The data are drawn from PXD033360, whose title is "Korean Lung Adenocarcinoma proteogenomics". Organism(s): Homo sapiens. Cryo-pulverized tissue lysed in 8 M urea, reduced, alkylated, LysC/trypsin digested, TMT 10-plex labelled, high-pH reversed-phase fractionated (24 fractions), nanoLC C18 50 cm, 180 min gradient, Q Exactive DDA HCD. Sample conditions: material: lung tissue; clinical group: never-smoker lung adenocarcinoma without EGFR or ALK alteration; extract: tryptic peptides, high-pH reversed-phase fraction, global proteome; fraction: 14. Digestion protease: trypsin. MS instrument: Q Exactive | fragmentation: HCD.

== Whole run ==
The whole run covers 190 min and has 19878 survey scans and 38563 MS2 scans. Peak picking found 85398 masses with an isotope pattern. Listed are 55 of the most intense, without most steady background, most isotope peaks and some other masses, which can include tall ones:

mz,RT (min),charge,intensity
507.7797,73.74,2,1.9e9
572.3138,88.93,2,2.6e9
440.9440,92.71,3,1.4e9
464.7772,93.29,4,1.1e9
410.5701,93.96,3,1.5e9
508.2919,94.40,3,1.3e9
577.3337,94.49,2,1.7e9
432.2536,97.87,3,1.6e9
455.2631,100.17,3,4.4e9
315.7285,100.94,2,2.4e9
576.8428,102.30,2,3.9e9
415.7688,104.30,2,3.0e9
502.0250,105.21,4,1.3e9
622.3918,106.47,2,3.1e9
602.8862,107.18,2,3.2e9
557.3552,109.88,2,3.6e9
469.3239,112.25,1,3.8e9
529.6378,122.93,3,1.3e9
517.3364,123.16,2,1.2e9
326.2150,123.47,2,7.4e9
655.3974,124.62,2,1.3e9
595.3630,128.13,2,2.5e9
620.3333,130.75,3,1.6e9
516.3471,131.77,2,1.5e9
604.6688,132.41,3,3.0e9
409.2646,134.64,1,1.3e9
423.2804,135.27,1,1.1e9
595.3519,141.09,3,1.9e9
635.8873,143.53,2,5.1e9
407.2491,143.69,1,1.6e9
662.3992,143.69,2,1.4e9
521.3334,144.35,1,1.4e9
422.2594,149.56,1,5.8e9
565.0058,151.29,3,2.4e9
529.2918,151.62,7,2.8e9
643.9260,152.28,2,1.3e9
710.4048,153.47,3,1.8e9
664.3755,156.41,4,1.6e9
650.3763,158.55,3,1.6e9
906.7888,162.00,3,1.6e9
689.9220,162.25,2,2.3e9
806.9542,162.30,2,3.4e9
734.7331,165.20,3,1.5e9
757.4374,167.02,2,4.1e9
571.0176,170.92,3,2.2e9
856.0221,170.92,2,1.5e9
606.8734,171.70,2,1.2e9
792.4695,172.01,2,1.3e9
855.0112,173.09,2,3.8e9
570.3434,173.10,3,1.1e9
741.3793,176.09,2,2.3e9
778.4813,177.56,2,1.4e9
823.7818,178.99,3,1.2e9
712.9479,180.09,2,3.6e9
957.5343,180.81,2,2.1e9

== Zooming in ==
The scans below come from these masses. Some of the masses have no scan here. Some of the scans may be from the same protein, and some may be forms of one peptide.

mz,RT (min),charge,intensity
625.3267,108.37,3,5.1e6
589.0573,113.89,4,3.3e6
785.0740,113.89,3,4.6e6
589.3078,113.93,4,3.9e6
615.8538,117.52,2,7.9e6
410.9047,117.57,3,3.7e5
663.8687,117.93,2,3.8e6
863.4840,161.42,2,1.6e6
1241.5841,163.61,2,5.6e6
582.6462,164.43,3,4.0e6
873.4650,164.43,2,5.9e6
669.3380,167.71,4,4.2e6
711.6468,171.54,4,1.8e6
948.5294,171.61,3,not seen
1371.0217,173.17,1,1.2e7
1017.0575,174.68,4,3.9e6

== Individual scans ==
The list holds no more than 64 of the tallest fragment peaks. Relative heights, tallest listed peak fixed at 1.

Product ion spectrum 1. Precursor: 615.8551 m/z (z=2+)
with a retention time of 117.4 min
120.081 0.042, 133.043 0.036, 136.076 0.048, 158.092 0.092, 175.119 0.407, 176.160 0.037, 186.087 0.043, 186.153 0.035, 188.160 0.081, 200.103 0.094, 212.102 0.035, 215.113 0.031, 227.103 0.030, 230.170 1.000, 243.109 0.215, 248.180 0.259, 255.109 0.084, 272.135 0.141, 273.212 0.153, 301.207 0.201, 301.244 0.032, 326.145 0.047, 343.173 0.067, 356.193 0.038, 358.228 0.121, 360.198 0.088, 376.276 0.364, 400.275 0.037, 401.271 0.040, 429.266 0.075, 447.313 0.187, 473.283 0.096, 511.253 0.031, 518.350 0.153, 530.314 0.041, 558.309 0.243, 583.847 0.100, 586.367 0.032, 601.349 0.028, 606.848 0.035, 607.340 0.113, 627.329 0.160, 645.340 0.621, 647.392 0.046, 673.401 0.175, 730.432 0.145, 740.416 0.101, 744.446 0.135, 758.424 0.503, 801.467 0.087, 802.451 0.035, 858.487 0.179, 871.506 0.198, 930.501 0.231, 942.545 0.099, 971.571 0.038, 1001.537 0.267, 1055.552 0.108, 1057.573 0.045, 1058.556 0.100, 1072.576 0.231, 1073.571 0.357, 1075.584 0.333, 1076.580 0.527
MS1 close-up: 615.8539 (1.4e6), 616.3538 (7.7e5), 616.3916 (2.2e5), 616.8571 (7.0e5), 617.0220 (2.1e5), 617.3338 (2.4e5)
Peptide call: [+229.1629]-AGAESILANR
Confidence: 99%
Competing matches: none found
Protein: Proto-oncogene vav (VAV1, P15498)
Peaks accounted for: 158.09 -> y1-NH3+, 175.12 -> y1+, 186.09 -> int(AN), 230.17 -> tag ion, 272.14 -> y2-NH3+, 273.21 -> a1+, 301.21 -> b1+, 343.17 -> y3-NH3+, 358.23 -> b2+, 360.20 -> y3+, 401.27 -> a3+, 429.27 -> b3+, 473.28 -> y4+, 530.31 -> a4+, 558.31 -> b4+, 586.37 -> y5+, 606.85 -> precursor-H2O++, 607.34 -> precursor-NH3++, 627.33 -> b5-H2O+, 645.34 -> b5+, 673.40 -> y6+, 730.43 -> a6+, 740.42 -> b6-H2O+, 758.42 -> b6+, 871.51 -> b7+, 930.50 -> y9+, 942.55 -> b8+

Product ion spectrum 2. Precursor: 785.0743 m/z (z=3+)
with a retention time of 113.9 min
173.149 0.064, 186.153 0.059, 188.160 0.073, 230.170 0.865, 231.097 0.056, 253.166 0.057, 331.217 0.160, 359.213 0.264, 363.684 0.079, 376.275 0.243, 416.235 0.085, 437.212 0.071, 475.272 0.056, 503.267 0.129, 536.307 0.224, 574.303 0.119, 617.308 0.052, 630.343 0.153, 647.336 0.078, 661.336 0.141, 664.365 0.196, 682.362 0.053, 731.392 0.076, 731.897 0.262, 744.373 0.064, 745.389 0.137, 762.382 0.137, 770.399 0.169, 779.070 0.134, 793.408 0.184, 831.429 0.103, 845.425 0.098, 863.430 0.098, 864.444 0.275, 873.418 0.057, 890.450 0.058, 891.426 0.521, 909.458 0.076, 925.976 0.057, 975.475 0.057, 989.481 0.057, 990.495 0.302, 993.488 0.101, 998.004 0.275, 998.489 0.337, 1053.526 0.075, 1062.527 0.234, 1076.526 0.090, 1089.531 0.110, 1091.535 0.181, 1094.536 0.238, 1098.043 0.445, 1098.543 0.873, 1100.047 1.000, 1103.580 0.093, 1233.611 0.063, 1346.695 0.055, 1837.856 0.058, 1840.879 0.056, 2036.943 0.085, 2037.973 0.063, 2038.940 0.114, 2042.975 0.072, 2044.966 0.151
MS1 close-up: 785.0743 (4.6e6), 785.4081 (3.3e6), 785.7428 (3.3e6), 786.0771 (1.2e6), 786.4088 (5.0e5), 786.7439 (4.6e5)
Peptide call: [+229.1629]-EGSASTEVLRTEAEQC[+57.0215]K[+229.1629]
Confidence: 99%
Competing matches: none found
Protein: U5 small nuclear ribonucleoprotein 200 kDa helicase (SNRNP200, O75643)
Peaks accounted for: 230.17 -> tag ion, 231.10 -> int(TE), 331.22 -> a1+, 359.21 -> b1+, 376.28 -> y1+, 416.24 -> b2+, 475.27 -> a3+, 503.27 -> b3+, 536.31 -> y2+, 574.30 -> b4+, 617.31 -> y8-NH3++, 630.34 -> b10++, 647.34 -> y3-NH3+, 661.34 -> b5+, 664.37 -> y3+, 682.36 -> y9++, 731.90 -> y10++, 744.37 -> b6-H2O+, 745.39 -> b12++, 762.38 -> b6+, 779.07 -> precursor-H2O+++, 793.41 -> y4+, 845.43 -> b14++, 863.43 -> a7+, 864.44 -> y5+, 873.42 -> b7-H2O+, 891.43 -> b7+, 909.46 -> b15++, 925.98 -> y14++, 975.48 -> y6-H2O+, 989.48 -> b16++, 990.50 -> b8+, 993.49 -> y6+, 998.00 -> y16++, 1076.53 -> y7-H2O+, 1094.54 -> y7+, 1103.58 -> b9+, 1233.61 -> y8-NH3+, 1346.70 -> y9-NH3+

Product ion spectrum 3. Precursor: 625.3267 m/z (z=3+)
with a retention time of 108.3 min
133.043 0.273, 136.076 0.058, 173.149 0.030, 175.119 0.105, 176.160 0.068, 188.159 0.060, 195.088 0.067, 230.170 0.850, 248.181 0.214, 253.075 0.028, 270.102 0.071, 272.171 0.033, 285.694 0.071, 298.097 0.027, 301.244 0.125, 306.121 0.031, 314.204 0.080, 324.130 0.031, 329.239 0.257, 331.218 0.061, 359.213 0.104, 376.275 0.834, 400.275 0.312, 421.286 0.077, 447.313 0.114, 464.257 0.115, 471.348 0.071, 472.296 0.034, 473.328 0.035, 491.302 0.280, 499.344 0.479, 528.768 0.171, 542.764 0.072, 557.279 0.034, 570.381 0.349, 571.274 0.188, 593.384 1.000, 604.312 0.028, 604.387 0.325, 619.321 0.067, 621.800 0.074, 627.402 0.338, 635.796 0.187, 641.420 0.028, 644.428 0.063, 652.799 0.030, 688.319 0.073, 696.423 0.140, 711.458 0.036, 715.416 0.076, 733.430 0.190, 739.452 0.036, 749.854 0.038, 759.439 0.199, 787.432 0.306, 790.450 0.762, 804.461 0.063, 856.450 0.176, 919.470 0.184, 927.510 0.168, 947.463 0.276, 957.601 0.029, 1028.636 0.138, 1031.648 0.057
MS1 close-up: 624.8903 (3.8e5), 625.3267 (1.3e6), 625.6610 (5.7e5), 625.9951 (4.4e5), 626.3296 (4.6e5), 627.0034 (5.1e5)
Peptide call: [+229.1629]-VAVAGC[+57.0215]C[+57.0215]HGELDK[+229.1629]
Confidence: 99%
Competing matches: none found
Protein: Lariat debranching enzyme (DBR1, Q9UK59)
Peaks accounted for: 133.04 -> Imm-C(cam), 195.09 -> int(HG), 230.17 -> tag ion, 270.10 -> int(C[+57.0215]H-CO), 298.10 -> int(C[+57.0215]H), 301.24 -> a1+, 306.12 -> int(HGE-H2O), 324.13 -> int(HGE), 329.24 -> b1+, 376.28 -> y1+, 400.28 -> b2+, 464.26 -> y6++, 471.35 -> a3+, 491.30 -> y2+, 499.34 -> b3+, 542.76 -> b8++, 570.38 -> b4+, 571.27 -> b9++, 604.39 -> y3+, 619.32 -> precursor-H2O+++, 627.40 -> b5+, 635.80 -> b10++, 652.80 -> y9++, 688.32 -> y10++, 715.42 -> y4-H2O+, 733.43 -> y4+, 749.85 -> b12++, 759.44 -> a6+, 787.43 -> b6+, 790.45 -> y5+, 919.47 -> a7+, 927.51 -> y6+, 947.46 -> b7+

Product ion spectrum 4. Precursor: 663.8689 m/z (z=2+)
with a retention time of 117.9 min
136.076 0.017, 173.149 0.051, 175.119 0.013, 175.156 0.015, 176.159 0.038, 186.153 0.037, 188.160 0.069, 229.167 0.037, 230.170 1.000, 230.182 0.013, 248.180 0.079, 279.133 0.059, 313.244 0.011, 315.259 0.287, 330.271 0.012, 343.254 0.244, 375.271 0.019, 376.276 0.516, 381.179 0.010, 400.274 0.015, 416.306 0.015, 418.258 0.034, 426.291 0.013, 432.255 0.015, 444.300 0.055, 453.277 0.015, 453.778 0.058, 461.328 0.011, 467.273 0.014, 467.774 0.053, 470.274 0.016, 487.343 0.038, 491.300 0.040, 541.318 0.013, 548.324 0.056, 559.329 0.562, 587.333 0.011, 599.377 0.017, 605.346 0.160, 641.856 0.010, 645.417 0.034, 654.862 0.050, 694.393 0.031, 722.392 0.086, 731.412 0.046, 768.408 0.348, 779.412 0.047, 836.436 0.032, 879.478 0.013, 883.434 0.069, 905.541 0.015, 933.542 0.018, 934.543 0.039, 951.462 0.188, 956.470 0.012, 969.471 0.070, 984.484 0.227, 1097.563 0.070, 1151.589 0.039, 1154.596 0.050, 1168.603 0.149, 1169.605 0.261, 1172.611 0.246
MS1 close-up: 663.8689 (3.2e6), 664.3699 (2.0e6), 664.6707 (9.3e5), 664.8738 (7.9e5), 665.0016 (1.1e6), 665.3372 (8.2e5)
Peptide call: [+229.1629]-ITDYGGDK[+229.1629]
Confidence: 99%
Competing matches: none found
Protein: U5 small nuclear ribonucleoprotein 200 kDa helicase (SNRNP200, O75643)
Peaks accounted for: 136.08 -> Imm-Y, 230.17 -> tag ion, 315.26 -> a1+, 343.25 -> b1+, 376.28 -> y1+, 416.31 -> a2+, 426.29 -> b2-H2O+, 444.30 -> b2+, 491.30 -> y2+, 541.32 -> b3-H2O+, 548.32 -> y3+, 559.33 -> b3+, 587.33 -> y4-H2O+, 605.35 -> y4+, 654.86 -> precursor-H2O++, 694.39 -> a4+, 722.39 -> b4+, 768.41 -> y5+, 779.41 -> b5+, 836.44 -> b6+, 883.43 -> y6+, 951.46 -> b7+, 984.48 -> y7+

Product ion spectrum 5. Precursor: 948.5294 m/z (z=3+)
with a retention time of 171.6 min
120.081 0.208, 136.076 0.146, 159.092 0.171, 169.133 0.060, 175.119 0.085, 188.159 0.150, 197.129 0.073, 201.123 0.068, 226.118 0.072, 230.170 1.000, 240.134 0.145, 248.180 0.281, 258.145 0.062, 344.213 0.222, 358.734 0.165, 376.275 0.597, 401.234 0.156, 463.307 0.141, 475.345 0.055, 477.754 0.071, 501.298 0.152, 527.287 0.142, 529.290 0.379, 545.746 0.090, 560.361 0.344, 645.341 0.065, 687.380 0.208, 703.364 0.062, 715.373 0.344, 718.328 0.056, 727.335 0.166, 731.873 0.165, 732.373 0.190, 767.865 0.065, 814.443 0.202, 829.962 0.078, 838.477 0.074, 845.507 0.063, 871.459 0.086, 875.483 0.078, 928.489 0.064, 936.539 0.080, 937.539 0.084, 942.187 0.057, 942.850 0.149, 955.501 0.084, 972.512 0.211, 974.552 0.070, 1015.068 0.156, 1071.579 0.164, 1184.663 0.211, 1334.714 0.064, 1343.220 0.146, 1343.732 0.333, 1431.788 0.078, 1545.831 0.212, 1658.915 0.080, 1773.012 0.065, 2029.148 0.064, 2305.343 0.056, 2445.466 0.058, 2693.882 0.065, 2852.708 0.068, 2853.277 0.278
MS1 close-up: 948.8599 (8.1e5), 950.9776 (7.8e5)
Peptide call: [+229.1629]-NGQWVGTVLLNAC[+57.0215]EIIERPSK[+229.1629] picked at isotope +1
Confidence: 99%
Competing matches: none found
Protein: Oxysterol-binding protein-related protein 8 (OSBPL8, Q9BZF1)
Peaks accounted for: 159.09 -> Imm-W, 201.12 -> int(TV), 230.17 -> tag ion, 240.13 -> int(VGT-H2O), 258.15 -> int(VGT), 344.21 -> b1+, 358.73 -> y4++, 376.28 -> y1+, 401.23 -> b2+, 463.31 -> y2+, 501.30 -> a3+, 529.29 -> b3+, 560.36 -> y3+, 687.38 -> a4+, 715.37 -> b4+, 814.44 -> b5+, 829.96 -> y12++, 845.51 -> y5+, 871.46 -> b6+, 942.19 -> precursor-H2O+++, 972.51 -> b7+, 1015.07 -> y16++, 1071.58 -> b8+, 1184.66 -> b9+, 1343.73 -> y9-NH3+, 1431.79 -> y10+, 1545.83 -> y11+, 1658.92 -> y12+, 2029.15 -> y16+

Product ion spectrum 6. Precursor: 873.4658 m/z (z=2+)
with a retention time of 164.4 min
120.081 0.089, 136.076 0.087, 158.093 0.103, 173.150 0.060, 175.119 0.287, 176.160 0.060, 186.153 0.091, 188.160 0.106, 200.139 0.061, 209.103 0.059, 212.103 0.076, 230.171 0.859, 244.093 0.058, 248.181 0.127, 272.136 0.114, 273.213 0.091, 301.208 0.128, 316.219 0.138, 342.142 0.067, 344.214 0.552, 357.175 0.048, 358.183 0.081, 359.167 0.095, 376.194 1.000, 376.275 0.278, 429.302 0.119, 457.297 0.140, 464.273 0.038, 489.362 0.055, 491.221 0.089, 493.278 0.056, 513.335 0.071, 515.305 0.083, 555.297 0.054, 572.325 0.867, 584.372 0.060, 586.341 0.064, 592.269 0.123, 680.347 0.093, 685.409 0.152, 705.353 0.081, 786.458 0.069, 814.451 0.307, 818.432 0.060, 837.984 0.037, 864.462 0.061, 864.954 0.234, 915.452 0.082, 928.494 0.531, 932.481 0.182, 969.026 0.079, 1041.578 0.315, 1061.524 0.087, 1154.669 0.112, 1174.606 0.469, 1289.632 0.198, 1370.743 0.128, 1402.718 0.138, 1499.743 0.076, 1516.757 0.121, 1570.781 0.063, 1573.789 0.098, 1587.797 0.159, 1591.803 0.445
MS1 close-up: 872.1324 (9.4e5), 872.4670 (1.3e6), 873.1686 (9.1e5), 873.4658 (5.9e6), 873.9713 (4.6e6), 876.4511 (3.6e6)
Peptide call: [+229.1629]-NLDLENLITDSNR
Confidence: 99%
Competing matches: none found
Protein: Coatomer subunit gamma-2 (COPG2, Q9UBF2)
Peaks accounted for: 158.09 -> y1-NH3+, 175.12 -> y1+, 230.17 -> tag ion, 244.09 -> int(EN), 272.14 -> y2-NH3+, 316.22 -> a1+, 344.21 -> b1+, 357.18 -> int(LEN), 358.18 -> y3-H2O+, 359.17 -> y3-NH3+, 376.19 -> y3+, 429.30 -> a2+, 457.30 -> b2+, 491.22 -> y4+, 555.30 -> b3-NH3+, 572.33 -> b3+, 592.27 -> y5+, 685.41 -> b4+, 705.35 -> y6+, 786.46 -> a5+, 814.45 -> b5+, 818.43 -> y7+, 864.46 -> precursor-H2O++, 864.95 -> precursor-NH3++, 915.45 -> y8-NH3+, 928.49 -> b6+, 932.48 -> y8+, 1041.58 -> b7+, 1061.52 -> y9+, 1154.67 -> b8+, 1174.61 -> y10+, 1289.63 -> y11+, 1370.74 -> b10+, 1402.72 -> y12+

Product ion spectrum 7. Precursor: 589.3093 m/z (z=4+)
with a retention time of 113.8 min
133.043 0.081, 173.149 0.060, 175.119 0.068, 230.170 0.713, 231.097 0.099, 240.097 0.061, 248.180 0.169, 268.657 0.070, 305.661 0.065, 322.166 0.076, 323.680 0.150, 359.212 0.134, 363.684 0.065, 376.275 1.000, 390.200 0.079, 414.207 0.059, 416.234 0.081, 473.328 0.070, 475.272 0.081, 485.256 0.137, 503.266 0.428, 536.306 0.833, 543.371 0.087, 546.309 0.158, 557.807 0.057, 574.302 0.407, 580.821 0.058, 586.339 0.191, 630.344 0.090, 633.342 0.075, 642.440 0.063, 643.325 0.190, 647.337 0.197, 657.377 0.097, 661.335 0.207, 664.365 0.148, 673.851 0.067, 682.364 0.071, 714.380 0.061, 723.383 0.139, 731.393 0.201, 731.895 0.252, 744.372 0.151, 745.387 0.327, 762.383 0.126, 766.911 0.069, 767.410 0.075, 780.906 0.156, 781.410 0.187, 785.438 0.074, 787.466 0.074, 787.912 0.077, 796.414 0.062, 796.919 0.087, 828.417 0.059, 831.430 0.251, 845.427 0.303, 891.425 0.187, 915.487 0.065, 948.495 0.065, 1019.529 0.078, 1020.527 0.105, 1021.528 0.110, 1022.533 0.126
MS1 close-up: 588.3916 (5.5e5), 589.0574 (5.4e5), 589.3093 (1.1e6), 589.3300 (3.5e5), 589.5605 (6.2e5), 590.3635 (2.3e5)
Peptide call: [+229.1629]-EGSASTEVLRTEAEQC[+57.0215]K[+229.1629] picked at isotope +1
Confidence: 99%
Competing matches: none found
Protein: U5 small nuclear ribonucleoprotein 200 kDa helicase (SNRNP200, O75643)
Peaks accounted for: 133.04 -> Imm-C(cam), 230.17 -> tag ion, 231.10 -> int(TE), 268.66 -> y2++, 359.21 -> b1+, 376.28 -> y1+, 416.23 -> b2+, 475.27 -> a3+, 485.26 -> b3-H2O+, 503.27 -> b3+, 536.31 -> y2+, 546.31 -> a4+, 574.30 -> b4+, 630.34 -> b10++, 633.34 -> a5+, 643.33 -> b5-H2O+, 647.34 -> y3-NH3+, 661.34 -> b5+, 664.37 -> y3+, 673.85 -> y9-NH3++, 682.36 -> y9++, 723.38 -> y10-NH3++, 731.90 -> y10++, 744.37 -> b6-H2O+, 745.39 -> b12++, 762.38 -> b6+, 780.91 -> b13++, 781.41 -> b13++ isotope, 787.91 -> y11-NH3++, 796.41 -> y11++, 796.92 -> y11++ isotope, 845.43 -> b14++, 891.43 -> b7+

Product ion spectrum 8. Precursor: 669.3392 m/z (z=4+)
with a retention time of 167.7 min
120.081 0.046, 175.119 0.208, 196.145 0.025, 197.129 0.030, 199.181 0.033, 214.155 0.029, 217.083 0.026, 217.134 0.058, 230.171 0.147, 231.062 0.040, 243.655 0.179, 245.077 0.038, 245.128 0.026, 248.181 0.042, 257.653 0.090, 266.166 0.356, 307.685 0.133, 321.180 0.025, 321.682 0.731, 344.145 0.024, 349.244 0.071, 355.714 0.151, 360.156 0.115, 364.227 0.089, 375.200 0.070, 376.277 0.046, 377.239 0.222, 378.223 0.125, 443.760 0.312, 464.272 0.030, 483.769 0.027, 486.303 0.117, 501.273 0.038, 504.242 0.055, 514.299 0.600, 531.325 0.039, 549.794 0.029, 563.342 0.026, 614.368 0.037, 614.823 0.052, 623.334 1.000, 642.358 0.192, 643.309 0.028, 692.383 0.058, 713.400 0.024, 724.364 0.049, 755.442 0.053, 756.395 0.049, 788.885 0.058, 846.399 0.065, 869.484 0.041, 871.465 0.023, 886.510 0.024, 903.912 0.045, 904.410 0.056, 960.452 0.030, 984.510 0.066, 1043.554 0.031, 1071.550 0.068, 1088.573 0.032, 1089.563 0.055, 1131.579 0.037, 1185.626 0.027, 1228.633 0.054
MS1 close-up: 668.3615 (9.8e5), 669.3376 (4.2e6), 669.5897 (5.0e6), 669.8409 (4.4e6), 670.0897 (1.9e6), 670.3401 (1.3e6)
Peptide call: [+229.1629]-FHQLLDDESDPFDILREAER
Confidence: 99%
Competing matches: none found
Protein: Intracellular hyaluronan-binding protein 4 (HABP4, Q5JVS0)
Peaks accounted for: 120.08 -> Imm-F, 175.12 -> y1+, 217.08 -> int(ES), 217.13 -> int(PF-CO), 230.17 -> tag ion, 231.06 -> int(DD), 245.08 -> int(DE), 245.13 -> int(PF), 257.65 -> b2++, 321.68 -> b3++, 344.15 -> int(LDD), 349.24 -> a1+, 360.16 -> int(DPF), 375.20 -> y3+, 377.24 -> b1+, 378.22 -> b4++, 443.76 -> y7++, 483.77 -> b6-NH3++, 486.30 -> a2+, 501.27 -> y8++, 504.24 -> y4+, 514.30 -> b2+, 549.79 -> b7++, 614.37 -> a3+, 614.82 -> y10-NH3++, 623.33 -> y10++, 642.36 -> b3+, 724.36 -> y12++, 755.44 -> b4+, 756.40 -> y6-NH3+, 788.89 -> y13++, 846.40 -> y14++, 869.48 -> y7-NH3+, 886.51 -> y7+, 903.91 -> y15++, 904.41 -> y15++ isotope, 960.45 -> y16++, 984.51 -> y8-NH3+, 1131.58 -> y9-NH3+, 1228.63 -> y10-NH3+

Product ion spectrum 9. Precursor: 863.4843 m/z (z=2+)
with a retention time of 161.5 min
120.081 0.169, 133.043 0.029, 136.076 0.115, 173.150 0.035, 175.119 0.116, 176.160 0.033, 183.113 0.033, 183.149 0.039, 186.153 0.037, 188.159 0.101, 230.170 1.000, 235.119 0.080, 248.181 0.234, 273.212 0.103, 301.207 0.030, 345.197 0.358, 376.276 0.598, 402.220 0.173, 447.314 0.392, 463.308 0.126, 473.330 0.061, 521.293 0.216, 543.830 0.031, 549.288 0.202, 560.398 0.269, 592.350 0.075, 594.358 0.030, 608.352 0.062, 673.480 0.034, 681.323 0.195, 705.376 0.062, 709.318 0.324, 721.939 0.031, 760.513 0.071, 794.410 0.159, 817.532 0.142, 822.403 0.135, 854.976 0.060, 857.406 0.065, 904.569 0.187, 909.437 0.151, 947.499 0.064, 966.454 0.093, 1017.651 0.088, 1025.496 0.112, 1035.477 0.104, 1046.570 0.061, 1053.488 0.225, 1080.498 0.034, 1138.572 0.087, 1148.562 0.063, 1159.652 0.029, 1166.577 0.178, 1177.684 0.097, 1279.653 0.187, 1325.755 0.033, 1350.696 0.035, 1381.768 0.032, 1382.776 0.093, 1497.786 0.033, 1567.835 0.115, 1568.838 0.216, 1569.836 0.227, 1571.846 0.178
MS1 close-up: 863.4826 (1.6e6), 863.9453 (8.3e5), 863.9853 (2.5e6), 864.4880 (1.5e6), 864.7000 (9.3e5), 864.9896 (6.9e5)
Peptide call: [+229.1629]-DGFC[+57.0215]LSGSILAK[+229.1629]
Confidence: 99%
Competing matches: none found
Protein: Oxysterol-binding protein-related protein 8 (OSBPL8, Q9BZF1)
Peaks accounted for: 120.08 -> Imm-F, 133.04 -> Imm-C(cam), 230.17 -> tag ion, 345.20 -> b1+, 376.28 -> y1+, 402.22 -> b2+, 447.31 -> y2+, 521.29 -> a3+, 549.29 -> b3+, 560.40 -> y3+, 673.48 -> y4+, 681.32 -> a4+, 709.32 -> b4+, 760.51 -> y5+, 794.41 -> a5+, 817.53 -> y6+, 822.40 -> b5+, 854.98 -> precursor-NH3++, 904.57 -> y7+, 909.44 -> b6+, 966.45 -> b7+, 1017.65 -> y8+, 1025.50 -> a8+, 1035.48 -> b8-H2O+, 1053.49 -> b8+, 1138.57 -> a9+, 1148.56 -> b9-H2O+, 1166.58 -> b9+, 1177.68 -> y9+, 1279.65 -> b10+, 1350.70 -> b11+, 1381.77 -> y11+

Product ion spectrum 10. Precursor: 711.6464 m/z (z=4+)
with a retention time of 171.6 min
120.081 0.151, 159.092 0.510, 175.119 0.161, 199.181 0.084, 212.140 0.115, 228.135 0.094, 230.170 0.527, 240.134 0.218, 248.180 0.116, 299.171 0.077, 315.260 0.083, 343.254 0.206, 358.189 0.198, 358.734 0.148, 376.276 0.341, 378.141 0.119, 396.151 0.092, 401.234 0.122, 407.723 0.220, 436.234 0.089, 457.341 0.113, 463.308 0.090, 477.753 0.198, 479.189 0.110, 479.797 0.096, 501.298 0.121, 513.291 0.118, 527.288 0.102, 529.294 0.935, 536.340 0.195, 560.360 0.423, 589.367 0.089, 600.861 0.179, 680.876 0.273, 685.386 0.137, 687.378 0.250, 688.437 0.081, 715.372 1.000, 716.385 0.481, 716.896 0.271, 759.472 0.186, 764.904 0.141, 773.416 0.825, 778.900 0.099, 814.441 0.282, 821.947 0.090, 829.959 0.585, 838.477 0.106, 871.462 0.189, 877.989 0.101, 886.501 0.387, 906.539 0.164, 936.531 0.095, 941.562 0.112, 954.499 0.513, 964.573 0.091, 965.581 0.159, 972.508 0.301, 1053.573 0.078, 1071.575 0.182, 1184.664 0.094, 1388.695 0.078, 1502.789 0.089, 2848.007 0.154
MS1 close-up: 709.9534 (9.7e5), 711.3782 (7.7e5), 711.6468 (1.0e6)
Peptide call: [+229.1629]-NGQWVGTVLLNAC[+57.0215]EIIERPSK[+229.1629] picked at isotope +1
Confidence: 99%
Competing matches: none found
Protein: Oxysterol-binding protein-related protein 8 (OSBPL8, Q9BZF1)
Peaks accounted for: 159.09 -> Imm-W, 228.14 -> int(LN), 230.17 -> tag ion, 299.17 -> int(LNA), 358.73 -> y4++, 376.28 -> y1+, 401.23 -> b2+, 463.31 -> y2+, 479.80 -> y6++, 501.30 -> a3+, 529.29 -> b3+, 536.34 -> y7++, 560.36 -> y3+, 600.86 -> y8++, 680.88 -> y9++, 687.38 -> a4+, 715.37 -> b4+, 764.90 -> y11-NH3++, 773.42 -> y11++, 814.44 -> b5+, 829.96 -> y12++, 871.46 -> b6+, 877.99 -> y13-NH3++, 886.50 -> y13++, 941.56 -> y6-NH3+, 954.50 -> b7-H2O+, 972.51 -> b7+, 1053.57 -> b8-H2O+, 1071.58 -> b8+, 1184.66 -> b9+

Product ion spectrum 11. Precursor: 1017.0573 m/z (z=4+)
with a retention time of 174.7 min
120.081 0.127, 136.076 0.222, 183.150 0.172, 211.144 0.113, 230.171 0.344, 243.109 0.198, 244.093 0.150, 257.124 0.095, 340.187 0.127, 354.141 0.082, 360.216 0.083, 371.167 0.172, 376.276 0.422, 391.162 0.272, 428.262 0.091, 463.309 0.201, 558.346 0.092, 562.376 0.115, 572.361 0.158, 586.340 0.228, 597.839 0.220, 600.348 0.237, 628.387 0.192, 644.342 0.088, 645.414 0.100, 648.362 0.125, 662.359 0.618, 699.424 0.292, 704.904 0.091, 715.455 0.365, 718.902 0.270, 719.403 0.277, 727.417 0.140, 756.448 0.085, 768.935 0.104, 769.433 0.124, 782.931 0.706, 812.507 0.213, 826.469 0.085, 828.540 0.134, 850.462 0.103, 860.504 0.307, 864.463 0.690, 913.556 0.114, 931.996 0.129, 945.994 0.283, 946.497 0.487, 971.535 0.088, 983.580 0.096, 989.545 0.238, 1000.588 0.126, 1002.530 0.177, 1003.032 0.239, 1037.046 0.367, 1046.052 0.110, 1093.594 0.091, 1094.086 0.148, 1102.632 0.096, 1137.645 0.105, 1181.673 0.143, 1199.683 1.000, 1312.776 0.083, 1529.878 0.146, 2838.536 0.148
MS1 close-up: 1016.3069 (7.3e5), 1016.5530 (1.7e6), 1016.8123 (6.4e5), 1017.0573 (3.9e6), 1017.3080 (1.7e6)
Peptide call: [+229.1629]-GEGILITSHGELQYYLSLLNQQLPIESQM[+15.9949]VSK[+229.1629] picked at isotope +2
Confidence: 85%
Competing matches: [+229.1629]-GEGILITSHGELQYYLSLLNQQLP[+15.9949]IESQMVSK[+229.1629] picked at isotope +2 (prob. 5%)
Too few site-determining ions to place the modification firmly.
Protein: U5 small nuclear ribonucleoprotein 200 kDa helicase (SNRNP200, O75643)
Peaks accounted for, taking the likeliest candidate: 136.08 -> Imm-Y, 183.15 -> int(LP-CO), 211.14 -> int(LP), 230.17 -> tag ion, 243.11 -> int(NQ), 257.12 -> int(QQ), 340.19 -> int(PIE), 371.17 -> int(NQQ), 376.28 -> y1+, 463.31 -> y2+, 558.35 -> a4+, 562.38 -> y3+, 586.34 -> b4+, 597.84 -> b10++, 645.41 -> y4-CH4SO+, 662.36 -> b11++, 699.42 -> b5+, 718.90 -> b12++, 719.40 -> b12++ isotope, 782.93 -> b13++, 812.51 -> b6+, 860.50 -> y6-CH4SO+, 864.46 -> b14++, 913.56 -> b7+, 945.99 -> b15++, 946.50 -> b15++ isotope, 989.55 -> y7-CH4SO+, 1000.59 -> b8+, 1002.53 -> b16++, 1003.03 -> b16++ isotope, 1037.05 -> b17-H2O++, 1046.05 -> b17++, 1093.59 -> b18-H2O++, 1094.09 -> b18-NH3++, 1102.63 -> y8-CH4SO+, 1137.65 -> b9+, 1199.68 -> y9-CH4SO+, 1312.78 -> y10-CH4SO+

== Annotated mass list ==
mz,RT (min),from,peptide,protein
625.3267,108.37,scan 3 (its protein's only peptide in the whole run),[+229.1629]-VAVAGC[+57.0215]C[+57.0215]HGELDK[+229.1629],DBR1 (rests on one peptide)
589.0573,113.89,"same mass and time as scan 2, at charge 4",[+229.1629]-EGSASTEVLRTEAEQC[+57.0215]K[+229.1629],SNRNP200
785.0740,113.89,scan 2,[+229.1629]-EGSASTEVLRTEAEQC[+57.0215]K[+229.1629],SNRNP200
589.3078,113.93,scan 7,[+229.1629]-EGSASTEVLRTEAEQC[+57.0215]K[+229.1629] picked at isotope +1,SNRNP200
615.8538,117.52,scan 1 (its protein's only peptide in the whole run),[+229.1629]-AGAESILANR,VAV1 (rests on one peptide)
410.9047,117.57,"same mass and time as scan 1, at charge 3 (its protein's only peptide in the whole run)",[+229.1629]-AGAESILANR,VAV1 (rests on one peptide)
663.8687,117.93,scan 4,[+229.1629]-ITDYGGDK[+229.1629],SNRNP200
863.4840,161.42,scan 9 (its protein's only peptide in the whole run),[+229.1629]-DGFC[+57.0215]LSGSILAK[+229.1629],OSBPL8 (rests on one peptide)
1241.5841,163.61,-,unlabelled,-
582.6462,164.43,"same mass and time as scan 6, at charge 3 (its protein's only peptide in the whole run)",[+229.1629]-NLDLENLITDSNR,COPG2 (rests on one peptide)
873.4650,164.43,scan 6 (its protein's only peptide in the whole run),[+229.1629]-NLDLENLITDSNR,COPG2 (rests on one peptide)
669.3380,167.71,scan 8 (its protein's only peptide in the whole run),[+229.1629]-FHQLLDDESDPFDILREAER,HABP4 (rests on one peptide)
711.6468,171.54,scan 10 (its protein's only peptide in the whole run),[+229.1629]-NGQWVGTVLLNAC[+57.0215]EIIERPSK[+229.1629] picked at isotope +1,OSBPL8 (rests on one peptide)
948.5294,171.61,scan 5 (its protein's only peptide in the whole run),[+229.1629]-NGQWVGTVLLNAC[+57.0215]EIIERPSK[+229.1629] picked at isotope +1,OSBPL8 (rests on one peptide)
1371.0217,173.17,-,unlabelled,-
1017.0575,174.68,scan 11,[+229.1629]-GEGILITSHGELQYYLSLLNQQLPIESQM[+15.9949]VSK[+229.1629] picked at isotope +2 (site uncertain),SNRNP200

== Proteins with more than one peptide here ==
- Scans 2, 4, 7 and 11: 3 peptides of U5 small nuclear ribonucleoprotein 200 kDa helicase (SNRNP200, O75643). These scans cover residues 179-186, 754-770 and 865-896 of its 2136 residues.
- Scans 5, 9 and 10: 2 peptides of Oxysterol-binding protein-related protein 8 (OSBPL8, Q9BZF1). These scans cover residues 184-204 and 528-539 of its 889 residues.